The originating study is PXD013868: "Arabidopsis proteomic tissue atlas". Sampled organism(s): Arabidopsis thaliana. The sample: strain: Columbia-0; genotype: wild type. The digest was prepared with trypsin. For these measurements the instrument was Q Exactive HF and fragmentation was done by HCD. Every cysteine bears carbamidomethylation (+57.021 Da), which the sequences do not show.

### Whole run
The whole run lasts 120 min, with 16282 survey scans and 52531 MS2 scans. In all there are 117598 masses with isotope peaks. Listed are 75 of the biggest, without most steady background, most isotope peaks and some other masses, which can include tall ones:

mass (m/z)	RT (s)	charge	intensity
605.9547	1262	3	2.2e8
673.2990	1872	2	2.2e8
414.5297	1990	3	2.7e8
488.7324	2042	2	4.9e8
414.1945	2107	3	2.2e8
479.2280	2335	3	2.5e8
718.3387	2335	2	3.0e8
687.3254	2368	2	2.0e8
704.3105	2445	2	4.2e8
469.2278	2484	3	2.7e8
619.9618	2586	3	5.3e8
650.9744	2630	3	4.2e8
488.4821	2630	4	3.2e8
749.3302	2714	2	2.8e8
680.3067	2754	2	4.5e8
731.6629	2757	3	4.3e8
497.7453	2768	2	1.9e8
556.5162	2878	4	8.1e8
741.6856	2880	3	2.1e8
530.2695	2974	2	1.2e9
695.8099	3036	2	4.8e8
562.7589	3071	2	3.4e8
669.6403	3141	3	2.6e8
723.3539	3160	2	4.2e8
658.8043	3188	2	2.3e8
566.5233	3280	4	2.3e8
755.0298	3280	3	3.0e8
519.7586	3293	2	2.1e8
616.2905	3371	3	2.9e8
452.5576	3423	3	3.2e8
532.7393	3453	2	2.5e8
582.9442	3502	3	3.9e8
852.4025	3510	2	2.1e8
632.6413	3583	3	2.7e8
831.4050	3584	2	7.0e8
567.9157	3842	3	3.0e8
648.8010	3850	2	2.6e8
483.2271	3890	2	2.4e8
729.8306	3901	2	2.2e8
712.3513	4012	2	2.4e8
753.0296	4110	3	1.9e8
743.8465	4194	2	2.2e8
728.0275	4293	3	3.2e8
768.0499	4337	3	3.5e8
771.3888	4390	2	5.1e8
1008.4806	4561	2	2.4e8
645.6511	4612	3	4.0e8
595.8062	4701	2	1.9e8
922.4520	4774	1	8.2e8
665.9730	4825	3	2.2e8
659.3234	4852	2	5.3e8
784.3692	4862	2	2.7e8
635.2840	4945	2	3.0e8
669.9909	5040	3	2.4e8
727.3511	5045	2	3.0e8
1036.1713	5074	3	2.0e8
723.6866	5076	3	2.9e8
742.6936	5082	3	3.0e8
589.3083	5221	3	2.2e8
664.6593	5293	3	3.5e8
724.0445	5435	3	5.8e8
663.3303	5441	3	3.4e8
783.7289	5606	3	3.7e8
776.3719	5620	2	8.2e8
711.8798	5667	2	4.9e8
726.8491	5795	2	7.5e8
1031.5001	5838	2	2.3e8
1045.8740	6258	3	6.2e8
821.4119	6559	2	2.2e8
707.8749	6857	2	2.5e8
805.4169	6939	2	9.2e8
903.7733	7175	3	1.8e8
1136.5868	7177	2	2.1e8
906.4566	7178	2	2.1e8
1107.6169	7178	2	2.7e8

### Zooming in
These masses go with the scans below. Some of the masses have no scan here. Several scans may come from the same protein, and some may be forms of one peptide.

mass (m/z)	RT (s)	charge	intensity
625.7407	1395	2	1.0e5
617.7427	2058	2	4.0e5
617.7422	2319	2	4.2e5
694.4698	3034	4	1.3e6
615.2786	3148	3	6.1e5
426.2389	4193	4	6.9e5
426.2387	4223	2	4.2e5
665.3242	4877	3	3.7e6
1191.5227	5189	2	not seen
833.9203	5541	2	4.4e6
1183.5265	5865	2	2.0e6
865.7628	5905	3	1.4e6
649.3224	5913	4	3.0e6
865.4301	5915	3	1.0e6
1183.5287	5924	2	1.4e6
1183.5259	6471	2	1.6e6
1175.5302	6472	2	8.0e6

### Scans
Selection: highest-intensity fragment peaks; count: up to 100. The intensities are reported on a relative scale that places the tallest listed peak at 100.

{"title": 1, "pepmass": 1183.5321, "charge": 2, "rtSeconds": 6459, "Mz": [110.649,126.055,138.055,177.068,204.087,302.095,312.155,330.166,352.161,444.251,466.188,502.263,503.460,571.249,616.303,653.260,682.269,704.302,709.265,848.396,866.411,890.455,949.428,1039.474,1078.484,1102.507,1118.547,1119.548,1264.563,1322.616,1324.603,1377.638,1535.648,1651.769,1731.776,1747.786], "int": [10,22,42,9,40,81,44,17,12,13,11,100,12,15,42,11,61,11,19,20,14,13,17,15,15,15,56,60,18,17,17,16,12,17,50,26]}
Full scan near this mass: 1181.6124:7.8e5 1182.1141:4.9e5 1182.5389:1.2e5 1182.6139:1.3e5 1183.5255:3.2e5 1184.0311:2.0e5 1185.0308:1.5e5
Assigned peaks: 502.263: y4, 616.303: y5, 848.396: y7, 949.428: y8, 1078.484: y9, 1264.563: y10, 1377.638: y11, 1731.776: y14, 866.411: y14++, 1102.507: b10
Call: GLGEMM[Oxidation]PEQLWETTMNPETR
Estimated probability: 55%
Alternatives: GLGEM[Oxidation]MPEQLWETTMNPETR, 35%
The site of the modification is ambiguous.
Source protein: DNA gyrase subunit B, mitochondrial (GYRBM, Q94BZ7)

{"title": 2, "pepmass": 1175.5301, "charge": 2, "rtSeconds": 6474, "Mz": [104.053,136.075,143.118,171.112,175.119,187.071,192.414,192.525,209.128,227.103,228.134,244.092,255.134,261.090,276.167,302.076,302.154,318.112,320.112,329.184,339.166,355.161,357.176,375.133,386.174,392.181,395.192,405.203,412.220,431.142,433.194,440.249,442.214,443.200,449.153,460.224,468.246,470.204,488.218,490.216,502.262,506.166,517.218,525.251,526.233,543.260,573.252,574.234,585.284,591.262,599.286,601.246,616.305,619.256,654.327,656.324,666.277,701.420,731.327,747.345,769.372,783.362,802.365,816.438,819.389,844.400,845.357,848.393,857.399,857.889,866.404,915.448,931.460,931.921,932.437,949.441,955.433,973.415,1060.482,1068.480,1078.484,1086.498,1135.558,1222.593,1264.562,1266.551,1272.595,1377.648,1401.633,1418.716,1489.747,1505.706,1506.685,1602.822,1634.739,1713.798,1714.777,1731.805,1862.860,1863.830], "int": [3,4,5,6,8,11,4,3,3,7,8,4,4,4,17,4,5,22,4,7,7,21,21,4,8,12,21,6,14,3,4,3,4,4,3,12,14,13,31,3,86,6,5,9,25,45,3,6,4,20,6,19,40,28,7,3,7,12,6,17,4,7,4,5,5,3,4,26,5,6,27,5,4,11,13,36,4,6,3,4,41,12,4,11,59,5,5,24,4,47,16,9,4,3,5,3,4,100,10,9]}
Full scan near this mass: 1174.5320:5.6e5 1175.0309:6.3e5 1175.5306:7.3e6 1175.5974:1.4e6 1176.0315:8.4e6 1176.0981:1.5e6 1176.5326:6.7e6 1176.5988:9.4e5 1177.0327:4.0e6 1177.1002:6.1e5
Assigned peaks: 175.119: y1, 276.167: y2, 502.262: y4, 616.305: y5, 747.345: y6, 848.393: y7, 949.441: y8, 1078.484: y9, 1264.562: y10, 1377.648: y11, 1505.706: y12, 1634.739: y13, 1731.805: y14, 866.404: y14++, 931.921: y15++, 171.112: b2, 228.134: b3, 357.176: b4, 488.218: b5, 619.256: b6, 845.357: b8, 973.415: b9, 1086.498: b10, 1060.482: y9-H2O, 1713.798: y14-H2O, 1714.777: y14-NH3, 857.399: y14-H2O++, 857.889: y14-NH3++, 339.166: b4-H2O, 470.204: b5-H2O, 601.246: b6-H2O, 1068.480: b10-H2O, 143.118: a2, 329.184: a4, 460.224: a5, 591.262: a6, 187.071: int(GE), 227.103: int(PE), 261.090: int(EM), 318.112: int(GEM), 355.161: int(PEQ), 449.153: int(GEMM), 468.246: int(PEQL), 654.327: int(PEQLW), 104.053: imm(M)
Call: GLGEMMPEQLWETTMNPETR
Estimated probability: 99%
Source protein: DNA gyrase subunit B, mitochondrial (GYRBM, Q94BZ7)

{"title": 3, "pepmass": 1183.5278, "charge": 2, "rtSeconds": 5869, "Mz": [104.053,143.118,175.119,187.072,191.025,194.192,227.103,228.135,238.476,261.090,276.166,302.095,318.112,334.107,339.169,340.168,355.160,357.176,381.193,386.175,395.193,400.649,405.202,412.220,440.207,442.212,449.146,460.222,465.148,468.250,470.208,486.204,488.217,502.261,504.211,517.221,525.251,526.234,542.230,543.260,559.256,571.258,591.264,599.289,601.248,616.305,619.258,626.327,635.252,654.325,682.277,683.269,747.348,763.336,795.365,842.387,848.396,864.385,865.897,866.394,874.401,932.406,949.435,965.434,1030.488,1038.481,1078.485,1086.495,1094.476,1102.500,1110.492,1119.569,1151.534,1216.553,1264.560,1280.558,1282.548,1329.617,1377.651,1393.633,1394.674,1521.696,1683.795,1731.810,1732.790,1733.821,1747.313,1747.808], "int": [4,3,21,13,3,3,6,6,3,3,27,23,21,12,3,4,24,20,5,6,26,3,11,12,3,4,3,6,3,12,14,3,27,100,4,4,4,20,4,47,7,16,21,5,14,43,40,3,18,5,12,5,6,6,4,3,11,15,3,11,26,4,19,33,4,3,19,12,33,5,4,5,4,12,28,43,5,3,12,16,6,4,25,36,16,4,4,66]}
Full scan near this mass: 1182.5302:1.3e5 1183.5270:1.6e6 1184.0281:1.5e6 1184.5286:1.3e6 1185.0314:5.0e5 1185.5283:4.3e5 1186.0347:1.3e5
Compared with scan 2, the neutral mass is about 16.00 Da heavier. The peaks in common include that scan's b4, b5, b6, b10, y1, y2, y4 and y5. Moved by the same mass: scan 2's y6 to 763.336, y7 to 864.385, y8 to 965.434, y9 to 1094.476, y10 to 1280.558.
Assigned peaks: 175.119: y1, 276.166: y2, 502.261: y4, 616.305: y5, 763.336: y6, 864.385: y7, 965.434: y8, 1094.476: y9, 1280.558: y10, 1393.633: y11, 1521.696: y12, 1747.808: y14, 874.401: y14++, 228.135: b3, 357.176: b4, 488.217: b5, 619.258: b6, 1086.495: b10, 1216.553: y10-CH4SO, 1683.795: y14-CH4SO, 339.169: b4-H2O, 470.208: b5-H2O, 601.248: b6-H2O, 143.118: a2, 460.222: a5, 591.264: a6, 187.072: int(GE), 227.103: int(PE), 261.090: int(EM), 318.112: int(GEM), 355.160: int(PEQ), 486.204: int(MPEQ), 654.325: int(PEQLW), 104.053: imm(M)
Call: GLGEMMPEQLWETTM[Oxidation]NPETR
Estimated probability: 99%
Source protein: DNA gyrase subunit B, mitochondrial (GYRBM, Q94BZ7)

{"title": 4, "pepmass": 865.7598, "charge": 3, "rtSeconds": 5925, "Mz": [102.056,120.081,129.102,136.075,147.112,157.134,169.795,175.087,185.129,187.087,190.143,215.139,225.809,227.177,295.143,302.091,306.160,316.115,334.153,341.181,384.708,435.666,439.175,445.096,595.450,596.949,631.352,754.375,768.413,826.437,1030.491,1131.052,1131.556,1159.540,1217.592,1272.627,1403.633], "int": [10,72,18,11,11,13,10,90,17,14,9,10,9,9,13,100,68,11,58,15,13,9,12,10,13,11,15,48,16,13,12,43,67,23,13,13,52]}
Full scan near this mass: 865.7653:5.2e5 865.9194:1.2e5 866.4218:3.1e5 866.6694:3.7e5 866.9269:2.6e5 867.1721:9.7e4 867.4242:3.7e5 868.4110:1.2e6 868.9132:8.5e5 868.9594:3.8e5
Assigned peaks: 631.352: y6, 768.413: y7, 384.708: y7++, 1030.491: y9, 1159.540: y10, 1272.627: y11, 1131.052: y20++, 754.375: y20+++, 334.153: b2, 306.160: a2, 341.181: int(PDK), 120.081: imm(F), 1131.556: y20++ isotope
Call: FWPDKEVFTTAIEFDHNTIAGR selected as M+1
Estimated probability: 90%
Source protein: DNA gyrase subunit B, mitochondrial (GYRBM, Q94BZ7)

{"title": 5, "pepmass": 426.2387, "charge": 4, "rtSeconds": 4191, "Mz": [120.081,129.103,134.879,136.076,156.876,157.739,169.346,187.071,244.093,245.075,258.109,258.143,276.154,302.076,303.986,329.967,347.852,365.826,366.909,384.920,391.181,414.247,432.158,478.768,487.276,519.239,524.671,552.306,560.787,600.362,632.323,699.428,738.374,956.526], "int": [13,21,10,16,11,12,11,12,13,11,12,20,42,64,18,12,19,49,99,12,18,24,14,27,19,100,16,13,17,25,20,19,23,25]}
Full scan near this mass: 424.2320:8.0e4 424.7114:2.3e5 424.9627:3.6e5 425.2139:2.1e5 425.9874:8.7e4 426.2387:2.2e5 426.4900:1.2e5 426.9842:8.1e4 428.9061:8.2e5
Assigned peaks: 276.154: y2, 391.181: y3, 519.239: y5, 632.323: y6, 487.276: b4, 600.362: b5, 699.428: b6, 414.247: b7++, 956.526: b8, 478.768: b8++, 129.103: y1-H2O, 258.143: y2-H2O, 187.071: int(AD), 244.093: int(GAD), 245.075: int(DE), 258.109: int(QE)
Call: IVHHIVQELLGADEK selected as M+1
Estimated probability: 90%
Source protein: Eukaryotic translation initiation factor isoform 4G-1 (EIF(ISO)4G1, Q93ZT6)

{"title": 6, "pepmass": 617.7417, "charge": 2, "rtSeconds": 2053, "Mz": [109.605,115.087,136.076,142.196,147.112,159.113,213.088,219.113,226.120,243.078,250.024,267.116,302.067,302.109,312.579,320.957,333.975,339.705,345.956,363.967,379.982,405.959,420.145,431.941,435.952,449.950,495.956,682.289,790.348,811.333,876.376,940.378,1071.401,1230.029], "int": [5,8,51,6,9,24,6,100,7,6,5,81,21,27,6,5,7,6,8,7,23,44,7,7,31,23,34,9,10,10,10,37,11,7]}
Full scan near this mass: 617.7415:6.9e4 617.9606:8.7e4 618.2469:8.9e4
Assigned peaks: 147.112: y1, 682.289: y5, 811.333: y6, 940.378: y7, 1071.401: y8, 876.376: y7-CH4SO, 267.116: a2, 136.076: imm(Y)
Call: YMEEMEM[Oxidation]QK
Estimated probability: 70%
Alternatives: YMEEM[Oxidation]EMQK, 30%
The site of the modification is ambiguous.
Source protein: Putative pentatricopeptide repeat-containing protein At3g08820 (PCMP-H84, Q9SR82)

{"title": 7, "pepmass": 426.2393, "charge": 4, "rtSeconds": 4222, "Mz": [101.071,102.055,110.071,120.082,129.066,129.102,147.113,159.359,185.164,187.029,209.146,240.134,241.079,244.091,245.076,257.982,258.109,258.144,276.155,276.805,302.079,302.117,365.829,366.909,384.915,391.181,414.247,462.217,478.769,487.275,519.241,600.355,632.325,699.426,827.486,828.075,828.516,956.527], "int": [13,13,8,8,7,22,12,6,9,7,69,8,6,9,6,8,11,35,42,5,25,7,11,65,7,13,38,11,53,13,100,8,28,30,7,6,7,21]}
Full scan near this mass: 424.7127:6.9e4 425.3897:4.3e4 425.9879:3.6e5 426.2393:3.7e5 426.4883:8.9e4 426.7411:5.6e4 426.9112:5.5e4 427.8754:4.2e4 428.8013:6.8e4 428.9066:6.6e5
Assigned peaks: 147.113: y1, 276.155: y2, 391.181: y3, 462.217: y4, 519.241: y5, 632.325: y6, 487.275: b4, 600.355: b5, 699.426: b6, 827.486: b7, 414.247: b7++, 956.527: b8, 478.769: b8++, 129.102: y1-H2O, 258.144: y2-H2O, 185.164: a2, 129.066: int(GA), 244.091: int(GAD), 245.076: int(DE), 258.109: int(QE), 101.071: imm(Q), 102.055: imm(E), 110.071: imm(H)
Call: IVHHIVQELLGADEK selected as M+1
Estimated probability: 90%
Source protein: Eukaryotic translation initiation factor isoform 4G-1 (EIF(ISO)4G1, Q93ZT6)

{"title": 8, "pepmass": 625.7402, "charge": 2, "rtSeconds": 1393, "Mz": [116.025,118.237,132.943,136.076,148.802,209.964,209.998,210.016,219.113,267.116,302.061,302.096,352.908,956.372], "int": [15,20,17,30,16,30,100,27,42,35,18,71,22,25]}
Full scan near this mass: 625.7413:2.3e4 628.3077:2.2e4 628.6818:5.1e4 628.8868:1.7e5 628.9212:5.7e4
Assigned peaks: 956.372: y7, 267.116: a2, 136.076: imm(Y)
Call: YMEEM[Oxidation]EM[Oxidation]QK
Estimated probability: 55%
Source protein: Putative pentatricopeptide repeat-containing protein At3g08820 (PCMP-H84, Q9SR82), if the peptide is right

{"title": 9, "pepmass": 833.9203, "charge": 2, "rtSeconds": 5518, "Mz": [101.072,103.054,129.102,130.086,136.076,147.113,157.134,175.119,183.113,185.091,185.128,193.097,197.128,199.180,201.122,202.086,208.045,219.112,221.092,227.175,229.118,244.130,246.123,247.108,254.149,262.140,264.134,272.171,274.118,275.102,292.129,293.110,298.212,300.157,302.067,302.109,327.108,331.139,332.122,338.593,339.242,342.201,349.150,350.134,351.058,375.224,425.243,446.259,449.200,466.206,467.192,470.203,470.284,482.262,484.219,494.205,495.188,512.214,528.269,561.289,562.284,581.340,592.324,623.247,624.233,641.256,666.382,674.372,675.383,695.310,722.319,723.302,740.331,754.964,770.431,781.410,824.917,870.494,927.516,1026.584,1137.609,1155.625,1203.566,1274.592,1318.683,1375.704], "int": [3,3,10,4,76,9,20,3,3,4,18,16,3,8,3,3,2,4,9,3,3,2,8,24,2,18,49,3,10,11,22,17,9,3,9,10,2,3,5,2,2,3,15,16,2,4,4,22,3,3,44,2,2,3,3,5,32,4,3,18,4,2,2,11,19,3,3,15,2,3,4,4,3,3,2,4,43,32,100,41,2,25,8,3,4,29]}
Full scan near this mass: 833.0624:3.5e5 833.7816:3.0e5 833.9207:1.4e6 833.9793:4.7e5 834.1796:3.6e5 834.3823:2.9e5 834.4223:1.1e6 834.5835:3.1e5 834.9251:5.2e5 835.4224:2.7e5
Assigned peaks: 147.113: y1, 262.140: y2, 375.224: y3, 446.259: y4, 561.289: y5, 674.372: y6, 870.494: y8, 927.516: y9, 1026.584: y10, 1155.625: y11, 1318.683: y12, 1375.704: y13, 292.129: b2, 349.150: b3, 512.214: b4, 641.256: b5, 740.331: b6, 129.102: y1-H2O, 130.086: y1-NH3, 244.130: y2-H2O, 1137.609: y11-H2O, 274.118: b2-H2O, 275.102: b2-NH3, 331.139: b3-H2O, 332.122: b3-NH3, 494.205: b4-H2O, 495.188: b4-NH3, 623.247: b5-H2O, 624.233: b5-NH3, 722.319: b6-H2O, 723.302: b6-NH3, 1203.566: b11-H2O, 101.072: a1, 264.134: a2, 484.219: a4, 824.917: prec-H2O++, 157.134: int(AL-CO), 185.128: int(AL), 193.097: int(YG-CO), 197.128: int(PV), 201.122: int(EV-CO), 221.092: int(YG), 229.118: int(EV), 254.149: int(VGP), 300.157: int(LDA), 350.134: int(GYE), 425.243: int(PVLD), 449.200: int(GYEV), 136.076: imm(Y)
Call: QYGYEVGPVLDALDK
Estimated probability: 99%
Source protein: Exocyst complex component SEC15A (SEC15A, Q9LXX6)

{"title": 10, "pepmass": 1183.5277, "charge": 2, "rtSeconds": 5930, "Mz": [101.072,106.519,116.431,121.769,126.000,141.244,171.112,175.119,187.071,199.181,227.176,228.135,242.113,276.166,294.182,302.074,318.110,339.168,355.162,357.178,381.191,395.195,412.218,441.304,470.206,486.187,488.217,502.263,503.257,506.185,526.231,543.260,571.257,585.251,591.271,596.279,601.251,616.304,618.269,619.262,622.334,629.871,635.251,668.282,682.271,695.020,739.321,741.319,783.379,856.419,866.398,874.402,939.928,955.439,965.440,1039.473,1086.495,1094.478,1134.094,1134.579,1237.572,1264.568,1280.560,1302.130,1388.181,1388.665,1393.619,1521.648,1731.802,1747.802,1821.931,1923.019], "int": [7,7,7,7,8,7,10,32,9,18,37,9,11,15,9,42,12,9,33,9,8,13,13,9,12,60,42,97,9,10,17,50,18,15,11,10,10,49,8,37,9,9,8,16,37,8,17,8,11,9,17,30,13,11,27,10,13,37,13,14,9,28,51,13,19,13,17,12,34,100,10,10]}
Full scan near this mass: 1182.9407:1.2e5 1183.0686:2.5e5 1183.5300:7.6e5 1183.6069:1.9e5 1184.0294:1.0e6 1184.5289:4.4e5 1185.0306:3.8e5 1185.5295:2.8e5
The same precursor as scan 3. Shared peaks include that scan's y2, y4, y5, y8, y9, y10, y14 and y14++.
Assigned peaks: 175.119: y1, 276.166: y2, 502.263: y4, 616.304: y5, 965.440: y8, 1094.478: y9, 1280.560: y10, 1747.802: y14, 874.402: y14++, 939.928: y15++, 171.112: b2, 228.135: b3, 357.178: b4, 488.217: b5, 619.262: b6, 1086.495: b10, 339.168: b4-H2O, 470.206: b5-H2O, 601.251: b6-H2O, 187.071: int(GE), 318.110: int(GEM), 355.162: int(PEQ), 101.072: imm(Q)
Call: GLGEMMPEQLWETTM[Oxidation]NPETR
Estimated probability: 99%
Source protein: DNA gyrase subunit B, mitochondrial (GYRBM, Q94BZ7)

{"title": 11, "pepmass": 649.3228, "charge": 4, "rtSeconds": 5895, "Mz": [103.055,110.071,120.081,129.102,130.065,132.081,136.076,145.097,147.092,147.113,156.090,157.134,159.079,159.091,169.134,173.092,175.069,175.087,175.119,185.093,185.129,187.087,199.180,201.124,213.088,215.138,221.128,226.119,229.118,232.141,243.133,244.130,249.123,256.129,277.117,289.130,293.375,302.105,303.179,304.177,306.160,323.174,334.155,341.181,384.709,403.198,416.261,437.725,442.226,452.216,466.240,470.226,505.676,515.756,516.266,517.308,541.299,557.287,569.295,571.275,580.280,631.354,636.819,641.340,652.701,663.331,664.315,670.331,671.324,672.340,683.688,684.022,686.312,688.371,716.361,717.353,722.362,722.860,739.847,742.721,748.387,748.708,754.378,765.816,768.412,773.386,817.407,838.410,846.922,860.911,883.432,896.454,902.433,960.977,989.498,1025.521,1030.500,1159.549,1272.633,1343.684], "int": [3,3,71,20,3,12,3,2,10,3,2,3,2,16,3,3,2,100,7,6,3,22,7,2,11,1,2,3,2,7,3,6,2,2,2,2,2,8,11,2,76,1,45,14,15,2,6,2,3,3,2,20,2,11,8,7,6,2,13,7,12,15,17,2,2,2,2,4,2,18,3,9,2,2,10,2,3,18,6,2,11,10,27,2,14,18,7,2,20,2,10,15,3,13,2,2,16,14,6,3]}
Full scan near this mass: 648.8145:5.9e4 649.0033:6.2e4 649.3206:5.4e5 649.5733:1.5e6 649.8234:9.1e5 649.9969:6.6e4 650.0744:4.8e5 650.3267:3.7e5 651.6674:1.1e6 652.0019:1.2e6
Assigned peaks: 175.119: y1, 232.141: y2, 303.179: y3, 416.261: y4, 517.308: y5, 631.354: y6, 768.412: y7, 384.709: y7++, 883.432: y8, 442.226: y8++, 1030.500: y9, 515.756: y9++, 1159.549: y10, 580.280: y10++, 1272.633: y11, 636.819: y11++, 1343.684: y12, 672.340: y12++, 722.860: y13++, 773.386: y14++, 846.922: y15++, 896.454: y16++, 960.977: y17++, 683.688: y18+++, 754.378: y20+++, 334.155: b2, 902.433: b7, 571.275: y10-H2O++, 663.331: y12-H2O++, 838.410: y15-NH3++, 306.160: a2, 145.097: int(TA-CO), 157.134: int(AI-CO), 173.092: int(TA), 185.093: int(PD-CO), 185.129: int(AI), 201.124: int(EV-CO), 213.088: int(PD), 215.138: int(TI), 221.128: int(FT-CO), 229.118: int(EV), 243.133: int(IE), 244.130: int(DK), 249.123: int(FT), 277.117: int(EF), 341.181: int(PDK), 466.240: int(HNTI), 470.226: int(PDKE), 569.295: int(PDKEV), 716.361: int(PDKEVF), 110.071: imm(H), 120.081: imm(F), 159.091: imm(W)
Call: FWPDKEVFTTAIEFDHNTIAGR
Estimated probability: 99%
Source protein: DNA gyrase subunit B, mitochondrial (GYRBM, Q94BZ7)

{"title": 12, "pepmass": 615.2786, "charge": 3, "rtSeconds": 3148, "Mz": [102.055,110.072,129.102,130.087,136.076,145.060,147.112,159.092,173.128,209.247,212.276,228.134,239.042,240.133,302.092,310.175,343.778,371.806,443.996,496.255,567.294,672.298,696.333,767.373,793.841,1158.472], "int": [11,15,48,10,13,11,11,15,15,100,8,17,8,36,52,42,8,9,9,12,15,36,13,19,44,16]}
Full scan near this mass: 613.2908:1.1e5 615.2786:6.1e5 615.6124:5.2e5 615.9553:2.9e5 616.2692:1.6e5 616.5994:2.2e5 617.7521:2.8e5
Assigned peaks: 147.112: y1, 310.175: y2, 496.255: y3, 567.294: y4, 696.333: y5, 767.373: y6, 1158.472: y9, 672.298: y11++, 793.841: y13++, 145.060: b2, 129.102: y1-H2O, 130.087: y1-NH3, 240.133: b3-H2O, 228.134: int(IN), 102.055: imm(E), 136.076: imm(Y), 159.092: imm(W)
Call: GSINEGKM[Oxidation]DEAEAWYK
Estimated probability: 99%
Source protein: Small ribosomal subunit protein mS78 (rPPR3a) (At1g55890, Q9LG23)

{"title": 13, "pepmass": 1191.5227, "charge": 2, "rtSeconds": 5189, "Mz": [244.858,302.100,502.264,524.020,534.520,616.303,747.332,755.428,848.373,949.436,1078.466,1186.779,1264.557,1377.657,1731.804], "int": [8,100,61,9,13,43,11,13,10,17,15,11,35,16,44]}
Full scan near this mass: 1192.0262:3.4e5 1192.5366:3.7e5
Relative to scan 2, the neutral mass is about 31.99 Da heavier. The peaks in common include scan 2's y4, y5, y6, y8, y9, y10, y11 and y14.
Assigned peaks: 502.264: y4, 616.303: y5, 747.332: y6, 949.436: y8, 1078.466: y9, 1264.557: y10, 1377.657: y11, 1731.804: y14
Call: GLGEM[Oxidation]M[Oxidation]PEQLWETTMNPETR
Estimated probability: 90%
Source protein: DNA gyrase subunit B, mitochondrial (GYRBM, Q94BZ7)

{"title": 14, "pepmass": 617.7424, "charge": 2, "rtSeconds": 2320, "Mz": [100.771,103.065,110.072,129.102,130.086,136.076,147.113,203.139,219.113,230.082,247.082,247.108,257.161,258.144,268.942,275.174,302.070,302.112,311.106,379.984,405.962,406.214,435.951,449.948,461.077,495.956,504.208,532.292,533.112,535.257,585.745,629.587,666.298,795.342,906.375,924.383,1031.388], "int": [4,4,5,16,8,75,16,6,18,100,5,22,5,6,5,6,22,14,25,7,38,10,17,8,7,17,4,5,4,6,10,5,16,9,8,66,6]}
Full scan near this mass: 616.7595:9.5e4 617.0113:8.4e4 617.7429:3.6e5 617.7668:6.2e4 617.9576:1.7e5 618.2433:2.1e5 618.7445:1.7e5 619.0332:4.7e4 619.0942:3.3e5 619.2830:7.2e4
Assigned peaks: 147.113: y1, 275.174: y2, 406.214: y3, 535.257: y4, 666.298: y5, 795.342: y6, 924.383: y7, 311.106: b2, 129.102: y1-H2O, 130.086: y1-NH3, 257.161: y2-H2O, 258.144: y2-NH3, 906.375: y7-H2O, 247.108: b2-CH4SO, 585.745: prec-CH4SO++, 136.076: imm(Y)
Call: YM[Oxidation]EEMEMQK
Estimated probability: 99%
Source protein: Putative pentatricopeptide repeat-containing protein At3g08820 (PCMP-H84, Q9SR82)

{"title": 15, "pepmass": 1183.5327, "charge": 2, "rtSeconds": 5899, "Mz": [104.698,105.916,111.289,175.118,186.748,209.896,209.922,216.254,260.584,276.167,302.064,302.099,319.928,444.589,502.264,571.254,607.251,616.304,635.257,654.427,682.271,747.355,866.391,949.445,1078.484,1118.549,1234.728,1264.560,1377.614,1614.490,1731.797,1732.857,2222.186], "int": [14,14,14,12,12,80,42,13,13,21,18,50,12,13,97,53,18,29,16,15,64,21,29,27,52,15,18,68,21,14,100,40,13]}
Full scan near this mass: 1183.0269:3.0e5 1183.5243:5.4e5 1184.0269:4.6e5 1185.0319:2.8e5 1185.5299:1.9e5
Same precursor as scan 3. A modification may sit on another residue here, which would move the fragments between the two sites. Recurring here: scan 3's y1, y2, y4 and y5.
Assigned peaks: 175.118: y1, 276.167: y2, 502.264: y4, 616.304: y5, 747.355: y6, 949.445: y8, 1078.484: y9, 1264.560: y10, 1731.797: y14, 866.391: y14++, 635.257: b6, 571.254: b6-CH4SO
Call: GLGEMM[Oxidation]PEQLWETTMNPETR
Estimated probability: 55%
Alternatives: GLGEM[Oxidation]MPEQLWETTMNPETR, 35%
The site of the modification is ambiguous.
Source protein: DNA gyrase subunit B, mitochondrial (GYRBM, Q94BZ7)

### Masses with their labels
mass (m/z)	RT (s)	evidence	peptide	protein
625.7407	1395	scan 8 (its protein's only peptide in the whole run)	YMEEM[Oxidation]EM[Oxidation]QK (uncertain)	PCMP-H84, if the peptide is right (rests on one peptide)
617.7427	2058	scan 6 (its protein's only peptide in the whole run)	YMEEMEM[Oxidation]QK (site uncertain)	PCMP-H84 (rests on one peptide)
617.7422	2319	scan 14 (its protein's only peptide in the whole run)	YM[Oxidation]EEMEMQK	PCMP-H84 (rests on one peptide)
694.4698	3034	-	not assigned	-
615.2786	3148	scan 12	GSINEGKM[Oxidation]DEAEAWYK	At1g55890
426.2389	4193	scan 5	IVHHIVQELLGADEK selected as M+1	EIF(ISO)4G1
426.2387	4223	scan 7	IVHHIVQELLGADEK selected as M+1	EIF(ISO)4G1
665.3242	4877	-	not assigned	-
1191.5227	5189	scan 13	GLGEM[Oxidation]M[Oxidation]PEQLWETTMNPETR	GYRBM
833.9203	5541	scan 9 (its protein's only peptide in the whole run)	QYGYEVGPVLDALDK	SEC15A (rests on one peptide)
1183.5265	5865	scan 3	GLGEMMPEQLWETTM[Oxidation]NPETR	GYRBM
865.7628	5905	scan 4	FWPDKEVFTTAIEFDHNTIAGR selected as M+1	GYRBM
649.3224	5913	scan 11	FWPDKEVFTTAIEFDHNTIAGR	GYRBM
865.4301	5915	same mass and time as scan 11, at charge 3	FWPDKEVFTTAIEFDHNTIAGR	GYRBM
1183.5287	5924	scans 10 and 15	GLGEMMPEQLWETTM[Oxidation]NPETR	GYRBM
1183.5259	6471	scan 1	GLGEMM[Oxidation]PEQLWETTMNPETR (site uncertain)	GYRBM
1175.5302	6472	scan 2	GLGEMMPEQLWETTMNPETR	GYRBM

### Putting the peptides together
- Scans 1, 2, 3, 4, 10, 11, 13 and 15: 2 peptides of DNA gyrase subunit B, mitochondrial (GYRBM, Q94BZ7). These scans cover residues 260-281 and 667-686 of its 732 residues.